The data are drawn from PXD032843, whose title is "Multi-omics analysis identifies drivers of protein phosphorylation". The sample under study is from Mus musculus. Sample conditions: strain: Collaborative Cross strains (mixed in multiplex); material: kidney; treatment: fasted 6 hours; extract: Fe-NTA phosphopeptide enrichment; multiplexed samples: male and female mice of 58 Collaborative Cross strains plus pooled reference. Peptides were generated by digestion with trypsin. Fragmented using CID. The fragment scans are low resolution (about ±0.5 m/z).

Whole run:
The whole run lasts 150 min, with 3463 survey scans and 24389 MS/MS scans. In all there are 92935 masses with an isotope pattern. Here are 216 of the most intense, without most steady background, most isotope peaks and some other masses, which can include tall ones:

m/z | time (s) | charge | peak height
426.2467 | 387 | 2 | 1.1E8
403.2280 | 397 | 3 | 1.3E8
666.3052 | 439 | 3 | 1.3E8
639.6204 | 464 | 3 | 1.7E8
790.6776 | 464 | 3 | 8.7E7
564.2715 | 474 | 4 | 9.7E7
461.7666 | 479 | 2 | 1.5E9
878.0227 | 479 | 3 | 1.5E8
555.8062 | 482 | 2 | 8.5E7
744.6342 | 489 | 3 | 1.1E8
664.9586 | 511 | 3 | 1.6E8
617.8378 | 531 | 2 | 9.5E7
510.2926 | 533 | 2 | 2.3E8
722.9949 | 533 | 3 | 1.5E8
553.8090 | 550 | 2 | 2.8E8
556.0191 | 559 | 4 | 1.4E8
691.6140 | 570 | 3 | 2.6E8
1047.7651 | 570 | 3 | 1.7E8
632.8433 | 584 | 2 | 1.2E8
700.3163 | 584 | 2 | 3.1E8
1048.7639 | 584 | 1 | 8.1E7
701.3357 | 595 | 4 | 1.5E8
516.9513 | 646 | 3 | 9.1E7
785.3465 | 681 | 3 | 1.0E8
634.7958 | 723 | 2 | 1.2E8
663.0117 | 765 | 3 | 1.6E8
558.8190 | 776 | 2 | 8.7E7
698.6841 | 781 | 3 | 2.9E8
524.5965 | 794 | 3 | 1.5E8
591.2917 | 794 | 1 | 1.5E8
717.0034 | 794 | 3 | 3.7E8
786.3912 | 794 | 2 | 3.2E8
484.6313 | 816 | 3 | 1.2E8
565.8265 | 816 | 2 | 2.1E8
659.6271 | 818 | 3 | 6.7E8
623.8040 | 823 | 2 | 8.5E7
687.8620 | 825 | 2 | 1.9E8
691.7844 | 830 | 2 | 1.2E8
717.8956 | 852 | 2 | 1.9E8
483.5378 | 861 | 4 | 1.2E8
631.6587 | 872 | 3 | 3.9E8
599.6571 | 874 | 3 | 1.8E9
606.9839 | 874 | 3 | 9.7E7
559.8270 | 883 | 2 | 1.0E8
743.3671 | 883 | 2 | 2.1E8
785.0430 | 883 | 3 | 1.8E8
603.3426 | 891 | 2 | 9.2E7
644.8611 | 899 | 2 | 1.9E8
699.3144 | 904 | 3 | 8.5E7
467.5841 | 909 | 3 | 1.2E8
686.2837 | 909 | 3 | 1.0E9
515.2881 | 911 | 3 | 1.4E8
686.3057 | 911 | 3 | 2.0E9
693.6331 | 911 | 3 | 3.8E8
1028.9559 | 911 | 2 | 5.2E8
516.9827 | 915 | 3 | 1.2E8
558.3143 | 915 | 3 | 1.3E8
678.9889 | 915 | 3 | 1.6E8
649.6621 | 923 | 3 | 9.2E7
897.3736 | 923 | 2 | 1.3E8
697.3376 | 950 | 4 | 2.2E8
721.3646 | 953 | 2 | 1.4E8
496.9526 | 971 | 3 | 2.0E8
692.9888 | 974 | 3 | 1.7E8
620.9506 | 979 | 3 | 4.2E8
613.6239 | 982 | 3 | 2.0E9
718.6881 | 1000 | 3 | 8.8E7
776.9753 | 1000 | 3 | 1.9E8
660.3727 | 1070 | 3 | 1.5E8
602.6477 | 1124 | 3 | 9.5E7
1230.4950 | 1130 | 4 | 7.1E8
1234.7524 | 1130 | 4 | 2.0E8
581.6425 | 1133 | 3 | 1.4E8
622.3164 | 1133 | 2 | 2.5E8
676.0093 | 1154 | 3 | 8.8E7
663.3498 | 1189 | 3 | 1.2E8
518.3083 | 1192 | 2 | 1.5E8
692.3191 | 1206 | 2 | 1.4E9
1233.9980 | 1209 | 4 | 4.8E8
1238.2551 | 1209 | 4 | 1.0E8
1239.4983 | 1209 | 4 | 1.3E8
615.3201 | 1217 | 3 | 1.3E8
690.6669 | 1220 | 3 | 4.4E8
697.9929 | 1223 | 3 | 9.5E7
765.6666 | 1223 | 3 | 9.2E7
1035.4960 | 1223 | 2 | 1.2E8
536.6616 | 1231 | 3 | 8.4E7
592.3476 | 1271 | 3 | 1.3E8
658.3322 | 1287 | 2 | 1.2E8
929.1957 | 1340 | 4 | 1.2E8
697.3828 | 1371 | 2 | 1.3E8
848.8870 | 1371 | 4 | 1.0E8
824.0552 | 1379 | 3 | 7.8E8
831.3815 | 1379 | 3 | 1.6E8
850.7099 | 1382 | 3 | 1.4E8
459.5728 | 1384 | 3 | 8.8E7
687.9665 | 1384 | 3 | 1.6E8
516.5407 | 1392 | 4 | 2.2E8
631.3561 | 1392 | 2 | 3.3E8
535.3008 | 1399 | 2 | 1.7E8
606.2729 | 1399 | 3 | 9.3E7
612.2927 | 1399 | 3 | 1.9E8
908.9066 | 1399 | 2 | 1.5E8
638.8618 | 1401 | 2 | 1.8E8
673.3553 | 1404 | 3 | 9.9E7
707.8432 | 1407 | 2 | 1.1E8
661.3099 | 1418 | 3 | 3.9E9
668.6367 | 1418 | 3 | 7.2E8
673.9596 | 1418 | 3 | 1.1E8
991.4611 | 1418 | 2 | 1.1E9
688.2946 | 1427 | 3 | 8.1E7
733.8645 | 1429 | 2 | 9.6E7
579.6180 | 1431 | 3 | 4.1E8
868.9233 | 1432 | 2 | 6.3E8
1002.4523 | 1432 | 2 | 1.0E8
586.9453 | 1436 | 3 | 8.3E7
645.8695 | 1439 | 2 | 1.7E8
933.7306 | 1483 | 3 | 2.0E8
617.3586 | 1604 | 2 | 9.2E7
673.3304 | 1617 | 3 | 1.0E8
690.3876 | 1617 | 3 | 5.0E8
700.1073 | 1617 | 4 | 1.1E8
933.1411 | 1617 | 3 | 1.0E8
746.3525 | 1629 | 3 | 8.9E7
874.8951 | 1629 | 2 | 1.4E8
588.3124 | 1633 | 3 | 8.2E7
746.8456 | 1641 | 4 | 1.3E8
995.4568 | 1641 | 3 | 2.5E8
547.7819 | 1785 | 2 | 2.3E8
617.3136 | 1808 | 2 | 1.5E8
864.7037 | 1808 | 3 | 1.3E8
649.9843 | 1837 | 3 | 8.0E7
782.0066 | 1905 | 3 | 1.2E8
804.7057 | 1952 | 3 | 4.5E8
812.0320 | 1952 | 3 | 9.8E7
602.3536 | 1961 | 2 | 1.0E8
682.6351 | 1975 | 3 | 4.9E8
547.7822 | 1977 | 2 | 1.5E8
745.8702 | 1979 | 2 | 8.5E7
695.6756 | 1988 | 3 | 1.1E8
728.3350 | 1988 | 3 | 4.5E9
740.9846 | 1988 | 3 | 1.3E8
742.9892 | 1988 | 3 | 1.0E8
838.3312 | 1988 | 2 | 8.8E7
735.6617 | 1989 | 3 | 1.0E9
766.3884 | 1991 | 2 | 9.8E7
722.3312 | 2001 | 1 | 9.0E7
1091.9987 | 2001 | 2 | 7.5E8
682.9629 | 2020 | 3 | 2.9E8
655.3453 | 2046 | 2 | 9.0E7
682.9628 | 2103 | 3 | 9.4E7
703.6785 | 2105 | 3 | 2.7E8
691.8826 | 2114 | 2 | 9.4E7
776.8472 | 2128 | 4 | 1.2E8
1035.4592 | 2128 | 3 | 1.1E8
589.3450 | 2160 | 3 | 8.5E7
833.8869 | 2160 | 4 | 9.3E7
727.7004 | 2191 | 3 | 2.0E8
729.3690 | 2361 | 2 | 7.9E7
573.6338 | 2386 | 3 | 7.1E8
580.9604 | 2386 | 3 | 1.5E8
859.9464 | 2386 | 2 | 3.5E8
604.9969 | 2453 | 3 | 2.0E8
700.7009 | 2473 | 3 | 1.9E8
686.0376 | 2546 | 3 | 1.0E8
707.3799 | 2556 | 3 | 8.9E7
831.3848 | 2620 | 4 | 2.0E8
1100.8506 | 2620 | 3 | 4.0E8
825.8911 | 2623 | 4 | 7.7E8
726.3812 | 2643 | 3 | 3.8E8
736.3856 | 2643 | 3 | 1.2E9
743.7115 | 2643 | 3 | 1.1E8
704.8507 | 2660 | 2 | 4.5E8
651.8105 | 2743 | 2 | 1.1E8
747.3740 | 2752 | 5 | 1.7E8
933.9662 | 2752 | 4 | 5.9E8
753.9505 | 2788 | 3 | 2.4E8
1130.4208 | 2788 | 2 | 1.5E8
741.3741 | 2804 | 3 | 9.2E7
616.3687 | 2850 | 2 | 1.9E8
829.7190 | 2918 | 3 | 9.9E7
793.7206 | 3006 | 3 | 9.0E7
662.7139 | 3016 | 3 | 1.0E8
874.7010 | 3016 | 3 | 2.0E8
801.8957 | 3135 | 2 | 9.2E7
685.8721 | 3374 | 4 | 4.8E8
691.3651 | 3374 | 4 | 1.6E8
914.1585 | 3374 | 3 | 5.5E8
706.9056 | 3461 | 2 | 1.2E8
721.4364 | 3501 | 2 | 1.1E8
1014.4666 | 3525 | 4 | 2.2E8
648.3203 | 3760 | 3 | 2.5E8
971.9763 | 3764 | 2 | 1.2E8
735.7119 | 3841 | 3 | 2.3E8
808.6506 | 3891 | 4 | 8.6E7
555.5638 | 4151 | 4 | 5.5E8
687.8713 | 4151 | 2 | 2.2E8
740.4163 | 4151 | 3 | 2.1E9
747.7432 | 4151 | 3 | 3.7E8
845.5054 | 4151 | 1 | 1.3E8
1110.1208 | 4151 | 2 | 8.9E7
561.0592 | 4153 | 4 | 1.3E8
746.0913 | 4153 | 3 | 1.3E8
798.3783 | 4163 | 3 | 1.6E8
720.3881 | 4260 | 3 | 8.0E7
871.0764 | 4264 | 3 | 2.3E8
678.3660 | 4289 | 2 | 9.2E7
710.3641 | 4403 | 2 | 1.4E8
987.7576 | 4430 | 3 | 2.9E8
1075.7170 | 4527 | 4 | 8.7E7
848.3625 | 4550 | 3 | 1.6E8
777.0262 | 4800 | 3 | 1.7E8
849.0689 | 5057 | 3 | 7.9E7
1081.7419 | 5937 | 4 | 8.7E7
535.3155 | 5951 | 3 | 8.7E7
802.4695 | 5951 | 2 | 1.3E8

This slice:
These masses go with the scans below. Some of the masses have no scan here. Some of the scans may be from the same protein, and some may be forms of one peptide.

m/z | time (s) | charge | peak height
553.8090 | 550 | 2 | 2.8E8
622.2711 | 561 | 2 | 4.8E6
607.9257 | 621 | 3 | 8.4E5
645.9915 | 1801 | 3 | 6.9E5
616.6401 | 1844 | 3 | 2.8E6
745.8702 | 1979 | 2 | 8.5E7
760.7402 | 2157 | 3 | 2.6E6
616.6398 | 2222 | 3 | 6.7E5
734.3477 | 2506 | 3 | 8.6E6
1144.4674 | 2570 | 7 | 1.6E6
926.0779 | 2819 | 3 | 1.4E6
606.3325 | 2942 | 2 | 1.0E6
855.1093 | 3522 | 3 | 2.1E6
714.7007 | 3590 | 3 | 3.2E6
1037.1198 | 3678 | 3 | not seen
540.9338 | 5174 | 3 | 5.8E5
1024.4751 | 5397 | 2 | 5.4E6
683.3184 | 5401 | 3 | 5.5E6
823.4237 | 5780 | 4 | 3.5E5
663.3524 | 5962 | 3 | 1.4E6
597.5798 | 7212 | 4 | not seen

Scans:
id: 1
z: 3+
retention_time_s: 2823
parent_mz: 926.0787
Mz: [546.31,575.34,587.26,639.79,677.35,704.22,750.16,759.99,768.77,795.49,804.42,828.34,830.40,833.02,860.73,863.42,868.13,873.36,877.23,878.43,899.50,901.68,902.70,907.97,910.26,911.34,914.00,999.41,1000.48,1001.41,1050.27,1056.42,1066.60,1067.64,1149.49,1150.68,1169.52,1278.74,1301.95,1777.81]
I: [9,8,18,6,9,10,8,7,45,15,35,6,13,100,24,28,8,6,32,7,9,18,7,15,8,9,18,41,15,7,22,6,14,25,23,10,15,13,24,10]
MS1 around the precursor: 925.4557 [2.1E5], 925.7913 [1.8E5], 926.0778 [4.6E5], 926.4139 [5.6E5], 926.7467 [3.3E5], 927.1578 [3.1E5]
Candidate: [TMTpro]-ATEEEGEVEEEAGLAC[Carbamidomethyl]T[Phospho]PTDVR (probable)
Source protein: G1/S-specific cyclin-D1 (Ccnd1, P25322)
Annotated peaks:
ion	m/z
y5	587.26
y8	999.41
y10	1169.52
y13(2+)	750.16
b7	1050.27
b8	1149.49
b8(2+)	575.34
b9	1278.74
b9(2+)	639.79
b11(2+)	768.77
b12(2+)	804.42
b13(2+)	833.02
b14	1777.81
b21(2+)	1301.95
y7-98	830.40
y7-18	910.26
y7-17	911.34
y17-98(2+)	907.97
b11-18(2+)	759.99
b12-18(2+)	795.49
y8 13C	1000.48

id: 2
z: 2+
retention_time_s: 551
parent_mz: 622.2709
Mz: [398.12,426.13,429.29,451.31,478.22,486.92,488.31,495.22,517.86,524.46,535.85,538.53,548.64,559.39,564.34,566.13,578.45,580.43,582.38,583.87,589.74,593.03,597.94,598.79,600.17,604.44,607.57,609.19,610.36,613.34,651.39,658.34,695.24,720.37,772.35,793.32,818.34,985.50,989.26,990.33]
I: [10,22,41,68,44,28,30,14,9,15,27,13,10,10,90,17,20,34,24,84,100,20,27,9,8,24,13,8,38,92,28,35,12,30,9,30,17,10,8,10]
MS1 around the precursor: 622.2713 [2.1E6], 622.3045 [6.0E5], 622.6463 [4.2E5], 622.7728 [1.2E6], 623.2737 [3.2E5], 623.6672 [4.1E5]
Candidate: [Acetyl]-MDHS[Phospho]AEK[TMTpro] (secure)
Source protein: Organic solute transporter subunit beta (Slc51b, Q80WK2)
Annotated peaks:
ion	m/z
y1	451.31
y2	580.43
y3	651.39
y4	818.34
y5(2+)	478.22
y6(2+)	535.85
b3	426.13
b4	593.03
b6	793.32
y4-98	720.37
y5-98(2+)	429.29
y6-98(2+)	486.92
b4-98	495.22
b5-98	566.13
b6-98	695.24
a3	398.12
precursor-18(2+)	613.34

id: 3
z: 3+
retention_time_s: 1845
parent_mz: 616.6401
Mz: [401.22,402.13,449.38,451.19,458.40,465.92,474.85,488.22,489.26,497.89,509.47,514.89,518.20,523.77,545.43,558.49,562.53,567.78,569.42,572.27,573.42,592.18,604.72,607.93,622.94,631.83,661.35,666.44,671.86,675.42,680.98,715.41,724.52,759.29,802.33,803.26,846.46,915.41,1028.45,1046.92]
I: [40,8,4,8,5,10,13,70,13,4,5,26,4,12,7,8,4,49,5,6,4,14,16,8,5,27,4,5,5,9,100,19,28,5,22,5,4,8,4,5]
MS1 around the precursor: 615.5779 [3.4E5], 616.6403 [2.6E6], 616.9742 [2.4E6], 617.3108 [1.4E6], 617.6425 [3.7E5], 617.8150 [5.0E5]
Candidate: [TMTpro]-TSS[Phospho]VSSISQVSPER (uncertain) / [TMTpro]-TS[Phospho]SVSSISQVSPER (outside chance) / [TMTpro]-TSSVS[Phospho]SISQVSPER (outside chance) / [TMTpro]-T[Phospho]SSVSSISQVSPER (outside chance)
Source protein: Phosphatidylinositol 4-kinase alpha (Pi4ka, E9Q3L2)
Annotated peaks (top candidate):
ion	m/z
y3	401.22
y4	488.22
y6	715.41
y7	802.33
y8(2+)	458.40
y10(2+)	545.43
b4	759.29
b5	846.46
b7(2+)	523.77
b10(2+)	680.98
b11(2+)	724.52
y5-18	569.42
b4-98	661.35
b7-18	1028.45
b7-98(2+)	474.85
b7-18(2+)	514.89
b8-98(2+)	518.20
b10-18(2+)	671.86
b11-98(2+)	675.42
y8 or b6-18	915.41
y3 13C	402.13
y4 13C	489.26
y7 13C	803.26

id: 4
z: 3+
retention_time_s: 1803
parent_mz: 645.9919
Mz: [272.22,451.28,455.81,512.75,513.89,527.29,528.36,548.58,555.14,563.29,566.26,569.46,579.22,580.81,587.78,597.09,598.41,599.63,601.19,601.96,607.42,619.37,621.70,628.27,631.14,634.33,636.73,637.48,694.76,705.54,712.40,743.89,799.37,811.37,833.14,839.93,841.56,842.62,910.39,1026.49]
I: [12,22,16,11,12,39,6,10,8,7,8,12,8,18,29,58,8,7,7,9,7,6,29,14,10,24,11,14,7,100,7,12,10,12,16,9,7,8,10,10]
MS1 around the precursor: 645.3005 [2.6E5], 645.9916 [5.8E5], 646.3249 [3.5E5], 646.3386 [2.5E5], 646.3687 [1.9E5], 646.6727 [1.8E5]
Candidate: [TMTpro]-NS[Phospho]PGAVGGLSNAPGTPR (probable)
Source protein: Single stranded DNA binding protein 4 (Ssbp4, Q3U4B1)
Annotated peaks:
ion	m/z
y2	272.22
y5	527.29
y6	598.41
y7	712.40
y8	799.37
y11	1026.49
y11(2+)	513.89
y12(2+)	563.29
b5	811.37
b6	910.39
b6(2+)	455.81
b8(2+)	512.75
b9(2+)	569.46
b12(2+)	705.54
b15(2+)	833.14
y5 13C	528.36

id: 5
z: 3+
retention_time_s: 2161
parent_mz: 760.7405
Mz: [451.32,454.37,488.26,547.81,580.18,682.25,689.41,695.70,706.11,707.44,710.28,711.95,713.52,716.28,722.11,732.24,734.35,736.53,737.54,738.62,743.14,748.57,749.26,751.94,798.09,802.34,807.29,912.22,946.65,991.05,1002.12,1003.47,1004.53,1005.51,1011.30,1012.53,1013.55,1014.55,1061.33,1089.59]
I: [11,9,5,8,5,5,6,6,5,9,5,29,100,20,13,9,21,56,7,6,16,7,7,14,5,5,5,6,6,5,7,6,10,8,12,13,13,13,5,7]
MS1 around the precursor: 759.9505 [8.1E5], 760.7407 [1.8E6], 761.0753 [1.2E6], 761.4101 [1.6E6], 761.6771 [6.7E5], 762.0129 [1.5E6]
Candidate: [TMTpro]-K[TMTpro]TS[Phospho]SVSSISQVSPER (uncertain) / [TMTpro]-K[TMTpro]T[Phospho]SSVSSISQVSPER (outside chance) / [TMTpro]-K[TMTpro]TSSVS[Phospho]SISQVSPER (outside chance) / [TMTpro]-K[TMTpro]TSS[Phospho]VSSISQVSPER (outside chance)
Source protein: Phosphatidylinositol 4-kinase alpha (Pi4ka, E9Q3L2)
Annotated peaks (top candidate):
ion	m/z
y4	488.26
y7	802.34
y10	1089.59
y13(2+)	722.11
b3-98(2+)	454.37
b9-98(2+)	734.35
b14-98(2+)	1004.53

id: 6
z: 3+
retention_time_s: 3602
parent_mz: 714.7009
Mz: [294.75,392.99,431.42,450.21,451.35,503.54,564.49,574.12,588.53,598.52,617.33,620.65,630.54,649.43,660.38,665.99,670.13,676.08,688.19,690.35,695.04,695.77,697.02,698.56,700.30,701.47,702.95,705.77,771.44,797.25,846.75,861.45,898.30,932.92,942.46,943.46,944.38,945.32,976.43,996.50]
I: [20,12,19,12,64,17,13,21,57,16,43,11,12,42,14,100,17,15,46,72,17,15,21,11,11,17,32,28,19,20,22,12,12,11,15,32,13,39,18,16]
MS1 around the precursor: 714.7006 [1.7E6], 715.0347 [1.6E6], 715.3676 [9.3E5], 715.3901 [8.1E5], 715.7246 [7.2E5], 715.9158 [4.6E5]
Candidate: [TMTpro]-ES[Phospho]NPALGIDC[Carbamidomethyl]LHK[TMTpro] (secure)
Source protein: T-complex protein 1 subunit epsilon (Cct5, P80316)
Annotated peaks:
ion	m/z
y1	451.35
y2	588.53
y2(2+)	294.75
y3	701.47
y4	861.45
y4(2+)	431.42
y5	976.43
y7(2+)	574.12
y8(2+)	630.54
y9(2+)	665.99
y11(2+)	771.44
b6	996.50
b3-98	617.33

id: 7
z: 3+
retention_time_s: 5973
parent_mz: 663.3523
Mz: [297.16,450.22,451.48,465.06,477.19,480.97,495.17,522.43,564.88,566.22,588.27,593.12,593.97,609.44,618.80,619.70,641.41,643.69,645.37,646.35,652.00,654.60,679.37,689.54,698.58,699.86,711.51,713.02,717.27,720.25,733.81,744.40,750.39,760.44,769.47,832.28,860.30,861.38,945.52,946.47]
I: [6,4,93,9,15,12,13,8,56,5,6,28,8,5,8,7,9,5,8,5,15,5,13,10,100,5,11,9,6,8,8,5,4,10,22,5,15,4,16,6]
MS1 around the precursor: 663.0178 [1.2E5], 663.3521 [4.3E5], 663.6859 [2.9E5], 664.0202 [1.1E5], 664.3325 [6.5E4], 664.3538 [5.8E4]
Candidate: [Acetyl]-SS[Phospho]PAQPAVPAPLADLK[TMTpro] (favoured) / [Acetyl]-S[Phospho]SPAQPAVPAPLADLK[TMTpro] (outside chance)
Source protein: Aldehyde dehydrogenase 1A1 (Aldh1a1, P24549)
Annotated peaks (top candidate):
ion	m/z
y1	451.48
y3	679.37
y4	750.39
y6(2+)	480.97
y8(2+)	564.88
y11(2+)	698.58
b4	465.06
b5	593.12
b8	860.30
b14(2+)	713.02
b15(2+)	769.47
y11-18(2+)	689.54
b5-98	495.17
b15-98(2+)	720.25
b15-18(2+)	760.44
b5 13C	593.97
b8 13C	861.38

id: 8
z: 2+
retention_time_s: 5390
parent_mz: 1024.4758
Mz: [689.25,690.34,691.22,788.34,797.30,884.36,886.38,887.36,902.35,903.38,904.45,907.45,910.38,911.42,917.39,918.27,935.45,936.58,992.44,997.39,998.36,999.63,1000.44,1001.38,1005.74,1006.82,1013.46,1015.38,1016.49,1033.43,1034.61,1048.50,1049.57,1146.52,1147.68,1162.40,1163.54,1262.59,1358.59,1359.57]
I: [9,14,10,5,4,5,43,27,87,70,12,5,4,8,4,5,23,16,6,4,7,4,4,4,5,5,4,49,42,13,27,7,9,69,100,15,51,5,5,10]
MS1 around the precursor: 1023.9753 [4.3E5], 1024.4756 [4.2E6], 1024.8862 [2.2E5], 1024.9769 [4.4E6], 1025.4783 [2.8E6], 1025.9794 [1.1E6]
Candidate: [TMTpro]-DSS[Phospho]LVFLPDPQETES (uncertain) / [TMTpro]-DS[Phospho]SLVFLPDPQETES (uncertain)
Source protein: Organic solute transporter subunit beta (Slc51b, Q80WK2)
Annotated peaks (top candidate):
ion	m/z
y6	690.34
y8	902.35
y10	1162.40
b5	886.38
b6	1033.43
b7	1146.52
b9	1358.59
y8-18	884.36
y9-18	997.39
y9-17	998.36
b4-98	689.25
b6-98	935.45
b7-98	1048.50
b5 13C	887.36
b6-98 13C	936.58

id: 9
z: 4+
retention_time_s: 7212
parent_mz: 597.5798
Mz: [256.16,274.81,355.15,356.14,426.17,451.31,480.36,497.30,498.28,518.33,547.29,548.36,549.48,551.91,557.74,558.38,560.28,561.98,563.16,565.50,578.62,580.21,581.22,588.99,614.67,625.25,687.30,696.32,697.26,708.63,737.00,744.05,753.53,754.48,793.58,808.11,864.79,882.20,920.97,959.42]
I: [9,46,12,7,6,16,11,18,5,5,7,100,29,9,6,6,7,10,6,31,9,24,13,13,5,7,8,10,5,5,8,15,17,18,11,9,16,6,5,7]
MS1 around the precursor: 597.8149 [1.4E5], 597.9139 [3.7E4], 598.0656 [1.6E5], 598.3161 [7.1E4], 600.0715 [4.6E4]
Candidate: no peptide assigned

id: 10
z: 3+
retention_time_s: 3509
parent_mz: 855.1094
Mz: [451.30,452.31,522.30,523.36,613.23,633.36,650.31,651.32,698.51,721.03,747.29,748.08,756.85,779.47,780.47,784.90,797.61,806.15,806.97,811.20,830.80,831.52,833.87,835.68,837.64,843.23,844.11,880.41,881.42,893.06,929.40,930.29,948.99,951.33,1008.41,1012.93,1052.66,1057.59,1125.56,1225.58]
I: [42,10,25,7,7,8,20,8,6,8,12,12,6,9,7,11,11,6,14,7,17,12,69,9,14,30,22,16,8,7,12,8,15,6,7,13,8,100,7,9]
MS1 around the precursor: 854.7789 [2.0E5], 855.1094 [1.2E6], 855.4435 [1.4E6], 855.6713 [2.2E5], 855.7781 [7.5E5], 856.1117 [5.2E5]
Candidate: [TMTpro]-SLS[Phospho]EQPVVDTATATEQAK[TMTpro] (favoured) / [TMTpro]-S[Phospho]LSEQPVVDTATATEQAK[TMTpro] (outside chance)
Source protein: Negative elongation factor E (Nelfe, P19426)
Annotated peaks (top candidate):
ion	m/z
y1	451.30
y2	522.30
y3	650.31
y4	779.47
y5	880.41
y7	1052.66
b5	929.40
b7	1125.56
b10(2+)	721.03
b11(2+)	756.85
b12(2+)	806.97
b14(2+)	893.06
y3-17	633.36
b5-98	831.52
b6-18	1008.41
b11-18(2+)	747.29
b13-18(2+)	833.87
y1 13C	452.31
y2 13C	523.36
y3 13C	651.32
y5 13C	881.42
b5 13C	930.29

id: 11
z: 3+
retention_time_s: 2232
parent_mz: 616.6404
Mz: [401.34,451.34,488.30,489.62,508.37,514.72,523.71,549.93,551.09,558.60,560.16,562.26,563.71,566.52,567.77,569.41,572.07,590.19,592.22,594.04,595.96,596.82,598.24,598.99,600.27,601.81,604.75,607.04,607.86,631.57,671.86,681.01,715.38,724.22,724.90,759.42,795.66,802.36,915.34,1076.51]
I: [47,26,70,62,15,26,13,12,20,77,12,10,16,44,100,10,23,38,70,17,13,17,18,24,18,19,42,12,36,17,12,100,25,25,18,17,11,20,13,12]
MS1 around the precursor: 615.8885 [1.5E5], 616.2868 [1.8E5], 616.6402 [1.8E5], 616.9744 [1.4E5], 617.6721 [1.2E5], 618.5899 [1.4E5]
Candidate: [TMTpro]-TS[Phospho]SVSSISQVSPER (outside chance) / [TMTpro]-TSS[Phospho]VSSISQVSPER (outside chance) / [TMTpro]-TSSVS[Phospho]SISQVSPER (outside chance) / [TMTpro]-TSSVSS[Phospho]ISQVSPER (outside chance)
Source protein: Phosphatidylinositol 4-kinase alpha (Pi4ka, E9Q3L2), if the peptide is right
Annotated peaks (top candidate):
ion	m/z
y3	401.34
y4	488.30
y6	715.38
y7	802.36
b4	759.42
b7(2+)	523.71
b8(2+)	567.77
b9(2+)	631.57
b10(2+)	681.01
b8-18(2+)	558.60
b10-18(2+)	671.86
b12-98(2+) or b11(2+)	724.22

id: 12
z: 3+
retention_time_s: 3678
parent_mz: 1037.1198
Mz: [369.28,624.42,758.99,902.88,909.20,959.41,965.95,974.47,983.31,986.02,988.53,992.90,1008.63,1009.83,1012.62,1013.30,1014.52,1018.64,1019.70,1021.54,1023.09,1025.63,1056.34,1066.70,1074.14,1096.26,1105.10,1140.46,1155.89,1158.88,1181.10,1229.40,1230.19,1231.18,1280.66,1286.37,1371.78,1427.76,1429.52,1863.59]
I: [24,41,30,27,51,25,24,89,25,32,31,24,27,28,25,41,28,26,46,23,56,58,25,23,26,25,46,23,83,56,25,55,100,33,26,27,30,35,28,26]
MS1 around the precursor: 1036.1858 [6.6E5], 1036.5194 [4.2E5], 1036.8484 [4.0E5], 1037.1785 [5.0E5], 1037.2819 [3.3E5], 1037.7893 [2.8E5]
Candidate: [Acetyl]-M[Oxidation]ES[Phospho]GTEEYELNGDLRPGSPGSPDALPPR (uncertain) / [Acetyl]-M[Oxidation]ESGT[Phospho]EEYELNGDLRPGSPGSPDALPPR (outside chance)
Source protein: Ninjurin-1 (Ninj1, O70131)
Annotated peaks (top candidate):
ion	m/z
y3	369.28
y9	909.20
y13(2+)	624.42
y15(2+)	758.99
y20(2+)	1023.09
y27(3+)	974.47
b17(2+)	1008.63
y10-18	988.53
b23-98(2+)	1230.19
b9-98 or y21-17(2+)	1096.26

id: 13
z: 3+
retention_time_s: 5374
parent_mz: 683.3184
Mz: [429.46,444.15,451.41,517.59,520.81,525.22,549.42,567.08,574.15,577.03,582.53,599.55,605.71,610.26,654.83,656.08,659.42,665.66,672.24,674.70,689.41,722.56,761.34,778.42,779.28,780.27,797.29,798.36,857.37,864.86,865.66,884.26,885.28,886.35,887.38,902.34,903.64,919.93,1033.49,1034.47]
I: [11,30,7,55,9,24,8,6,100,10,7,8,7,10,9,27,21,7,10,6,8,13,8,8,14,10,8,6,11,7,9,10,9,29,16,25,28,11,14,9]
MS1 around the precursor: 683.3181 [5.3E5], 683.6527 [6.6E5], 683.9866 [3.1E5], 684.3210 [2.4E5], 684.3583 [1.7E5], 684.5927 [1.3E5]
Candidate: [TMTpro]-DSS[Phospho]LVFLPDPQETES (uncertain) / [TMTpro]-DS[Phospho]SLVFLPDPQETES (uncertain)
Source protein: Organic solute transporter subunit beta (Slc51b, Q80WK2)
Annotated peaks (top candidate):
ion	m/z
y8	902.34
b5	886.35
b6	1033.49
b6(2+)	517.59
b7(2+)	574.15
b12(2+)	857.37
y6-18	672.24
b4-98	689.41
b5 13C	887.38
b6 13C	1034.47

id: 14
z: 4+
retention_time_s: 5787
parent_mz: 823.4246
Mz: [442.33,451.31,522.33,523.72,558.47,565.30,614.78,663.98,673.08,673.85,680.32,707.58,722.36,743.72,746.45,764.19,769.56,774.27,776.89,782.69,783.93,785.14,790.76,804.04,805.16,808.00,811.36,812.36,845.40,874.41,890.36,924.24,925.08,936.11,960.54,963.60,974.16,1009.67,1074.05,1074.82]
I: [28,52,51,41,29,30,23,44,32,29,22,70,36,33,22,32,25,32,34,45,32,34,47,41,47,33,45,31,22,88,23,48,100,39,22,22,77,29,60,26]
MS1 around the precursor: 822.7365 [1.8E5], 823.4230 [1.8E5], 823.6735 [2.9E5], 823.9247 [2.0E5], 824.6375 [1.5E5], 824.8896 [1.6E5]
Candidate: [TMTpro]-T[Phospho]FPNHYSIVTGLYPESHGIIDNK[TMTpro] (probable) / [TMTpro]-TFPNHYS[Phospho]IVTGLYPESHGIIDNK[TMTpro] (outside chance)
Source protein: Ectonucleotide pyrophosphatase/phosphodiesterase family member 1 (Enpp1, P06802)
Annotated peaks (top candidate):
ion	m/z
y1	451.31
y2	565.30
y3	680.32
y6	963.60
y10(2+)	707.58
y12(2+)	845.40
y13(2+)	874.41
y15(2+)	974.16
y17(2+)	1074.05
y22(3+)	936.11
b9(2+)	722.36
b17(3+)	776.89
b4-98	746.45
b5-98(2+)	442.33
b13-98(2+)	890.36

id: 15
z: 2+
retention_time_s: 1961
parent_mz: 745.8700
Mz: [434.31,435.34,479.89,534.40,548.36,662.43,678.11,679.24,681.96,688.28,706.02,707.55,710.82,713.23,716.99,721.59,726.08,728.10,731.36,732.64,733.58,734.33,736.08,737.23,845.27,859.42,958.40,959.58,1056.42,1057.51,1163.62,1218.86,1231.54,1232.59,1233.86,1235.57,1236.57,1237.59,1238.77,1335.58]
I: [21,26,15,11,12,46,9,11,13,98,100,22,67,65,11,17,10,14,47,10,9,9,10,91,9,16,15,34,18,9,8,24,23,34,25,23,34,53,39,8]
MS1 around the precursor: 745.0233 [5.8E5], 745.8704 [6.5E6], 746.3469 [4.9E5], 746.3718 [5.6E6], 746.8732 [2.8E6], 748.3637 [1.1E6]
Candidate: [TMTpro]-ENNS[Phospho]QVFLR (secure)
Source protein: Organic solute transporter subunit beta (Slc51b, Q80WK2)
Annotated peaks:
ion	m/z
y3	435.34
y4	534.40
y8	1057.51
b1	434.31
b2	548.36
b6	1056.42
y8-98	959.58
b4-98	731.36
b5-98	859.42
y5 or b3	662.43
precursor-18(2+)	737.23

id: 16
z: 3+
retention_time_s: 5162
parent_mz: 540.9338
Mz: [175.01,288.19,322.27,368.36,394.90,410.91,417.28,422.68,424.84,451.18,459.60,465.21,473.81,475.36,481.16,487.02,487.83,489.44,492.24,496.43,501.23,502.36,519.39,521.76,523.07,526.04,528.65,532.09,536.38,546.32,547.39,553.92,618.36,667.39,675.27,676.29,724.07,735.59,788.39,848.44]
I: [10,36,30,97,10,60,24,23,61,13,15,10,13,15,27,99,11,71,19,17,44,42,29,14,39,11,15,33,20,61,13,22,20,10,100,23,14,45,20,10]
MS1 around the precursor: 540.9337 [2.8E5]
Candidate: [TMTpro]-TLS[Phospho]M[Oxidation]IEEEIR (favoured) / [TMTpro]-T[Phospho]LSM[Oxidation]IEEEIR (outside chance)
Source protein: PALM2-AKAP2 fusion protein (Pakap, O54931)
Annotated peaks (top candidate):
ion	m/z
y1	175.01
y2	288.19
y3	417.28
y4	546.32
y5	675.27
y6	788.39
y6(2+)	394.90
b2	519.39
b5(2+)	473.81
b8(2+)	667.39
b9(2+)	724.07
b5-98	848.44
b5-98(2+)	424.84
b6-98(2+)	489.44
b7-98(2+)	553.92
b8-98(2+)	618.36
y4 13C	547.39
y5 13C	676.29

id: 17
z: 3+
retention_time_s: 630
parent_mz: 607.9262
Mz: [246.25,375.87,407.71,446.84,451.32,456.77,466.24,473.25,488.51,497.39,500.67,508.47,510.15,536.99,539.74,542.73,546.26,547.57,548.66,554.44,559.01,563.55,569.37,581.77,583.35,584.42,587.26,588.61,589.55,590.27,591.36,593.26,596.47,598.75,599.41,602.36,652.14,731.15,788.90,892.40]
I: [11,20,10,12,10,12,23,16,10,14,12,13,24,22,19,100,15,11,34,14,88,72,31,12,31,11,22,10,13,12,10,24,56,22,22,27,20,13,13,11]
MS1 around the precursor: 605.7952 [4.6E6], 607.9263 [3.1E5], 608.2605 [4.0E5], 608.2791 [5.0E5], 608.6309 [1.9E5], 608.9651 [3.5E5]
Candidate: [TMTpro]-NC[Carbamidomethyl]ES[Phospho]DTEENIAR (uncertain) / [TMTpro]-NC[Carbamidomethyl]ESDT[Phospho]EENIAR (outside chance)
Source protein: Death-associated protein kinase 2 (Dapk2, Q8VDF3)
Annotated peaks (top candidate):
ion	m/z
y2	246.25
y4	473.25
y5	602.36
b6(2+)	546.26
b10(2+)	788.90
b5-98	892.40
b6-98(2+)	497.39

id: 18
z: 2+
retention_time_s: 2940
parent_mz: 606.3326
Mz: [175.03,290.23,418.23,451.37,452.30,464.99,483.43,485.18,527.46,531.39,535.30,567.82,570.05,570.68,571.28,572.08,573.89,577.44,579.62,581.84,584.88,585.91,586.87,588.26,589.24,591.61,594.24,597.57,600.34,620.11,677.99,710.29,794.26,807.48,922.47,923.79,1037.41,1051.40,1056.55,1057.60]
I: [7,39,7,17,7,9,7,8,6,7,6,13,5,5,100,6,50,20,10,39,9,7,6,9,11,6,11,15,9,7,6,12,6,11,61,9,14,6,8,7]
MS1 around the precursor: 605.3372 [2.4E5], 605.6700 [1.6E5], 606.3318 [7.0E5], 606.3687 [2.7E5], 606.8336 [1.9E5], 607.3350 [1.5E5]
Candidate: [TMTpro]-IIFEDDR (probable)
Source protein: Adenosine 5'-monophosphoramidase HINT1 (Hint1, P70349)
Annotated peaks:
ion	m/z
y1	175.03
y2	290.23
y6	794.26
b1	418.23
b2	531.39
b4	807.48
b5	922.47
b6	1037.41
precursor-18(2+)	597.57

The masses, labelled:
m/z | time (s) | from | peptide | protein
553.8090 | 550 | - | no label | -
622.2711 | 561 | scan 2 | [Acetyl]-MDHS[Phospho]AEK[TMTpro] | Slc51b
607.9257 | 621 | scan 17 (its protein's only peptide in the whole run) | [TMTpro]-NC[Carbamidomethyl]ES[Phospho]DTEENIAR (site uncertain) | Dapk2 (rests on one peptide)
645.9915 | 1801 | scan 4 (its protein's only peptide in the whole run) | [TMTpro]-NS[Phospho]PGAVGGLSNAPGTPR | Ssbp4 (rests on one peptide)
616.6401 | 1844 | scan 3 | [TMTpro]-TSS[Phospho]VSSISQVSPER (site uncertain) | Pi4ka
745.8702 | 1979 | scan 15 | [TMTpro]-ENNS[Phospho]QVFLR | Slc51b
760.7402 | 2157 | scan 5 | [TMTpro]-K[TMTpro]TS[Phospho]SVSSISQVSPER (site uncertain) | Pi4ka
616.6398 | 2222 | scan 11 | [TMTpro]-TS[Phospho]SVSSISQVSPER (only a guess) | Pi4ka, if the peptide is right
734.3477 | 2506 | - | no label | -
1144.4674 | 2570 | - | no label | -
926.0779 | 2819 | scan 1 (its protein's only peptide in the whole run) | [TMTpro]-ATEEEGEVEEEAGLAC[Carbamidomethyl]T[Phospho]PTDVR | Ccnd1 (rests on one peptide)
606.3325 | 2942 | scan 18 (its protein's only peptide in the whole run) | [TMTpro]-IIFEDDR | Hint1 (rests on one peptide)
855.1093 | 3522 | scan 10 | [TMTpro]-SLS[Phospho]EQPVVDTATATEQAK[TMTpro] (site uncertain) | Nelfe
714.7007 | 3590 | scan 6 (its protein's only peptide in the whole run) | [TMTpro]-ES[Phospho]NPALGIDC[Carbamidomethyl]LHK[TMTpro] | Cct5 (rests on one peptide)
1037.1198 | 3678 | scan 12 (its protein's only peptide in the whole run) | [Acetyl]-M[Oxidation]ES[Phospho]GTEEYELNGDLRPGSPGSPDALPPR (site uncertain) | Ninj1 (rests on one peptide)
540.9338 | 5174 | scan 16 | [TMTpro]-TLS[Phospho]M[Oxidation]IEEEIR (site uncertain) | Pakap
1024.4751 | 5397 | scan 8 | [TMTpro]-DSS[Phospho]LVFLPDPQETES (site uncertain) | Slc51b
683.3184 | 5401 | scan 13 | [TMTpro]-DSS[Phospho]LVFLPDPQETES (site uncertain) | Slc51b
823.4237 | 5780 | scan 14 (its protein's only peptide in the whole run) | [TMTpro]-T[Phospho]FPNHYSIVTGLYPESHGIIDNK[TMTpro] (site uncertain) | Enpp1 (rests on one peptide)
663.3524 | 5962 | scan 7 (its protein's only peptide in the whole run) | [Acetyl]-SS[Phospho]PAQPAVPAPLADLK[TMTpro] (site uncertain) | Aldh1a1 (rests on one peptide)
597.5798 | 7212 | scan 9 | no label | -

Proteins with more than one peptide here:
- Scans 2, 8, 13 and 15: 3 peptides of Organic solute transporter subunit beta (Slc51b, Q80WK2). These scans cover residues 1-7, 85-93 and 114-128 of its 128 residues.
- Scans 3 and 5: 2 peptides of Phosphatidylinositol 4-kinase alpha (Pi4ka, E9Q3L2). These scans cover residues 257-271 of its 2105 residues. Scan 11 may belong here too.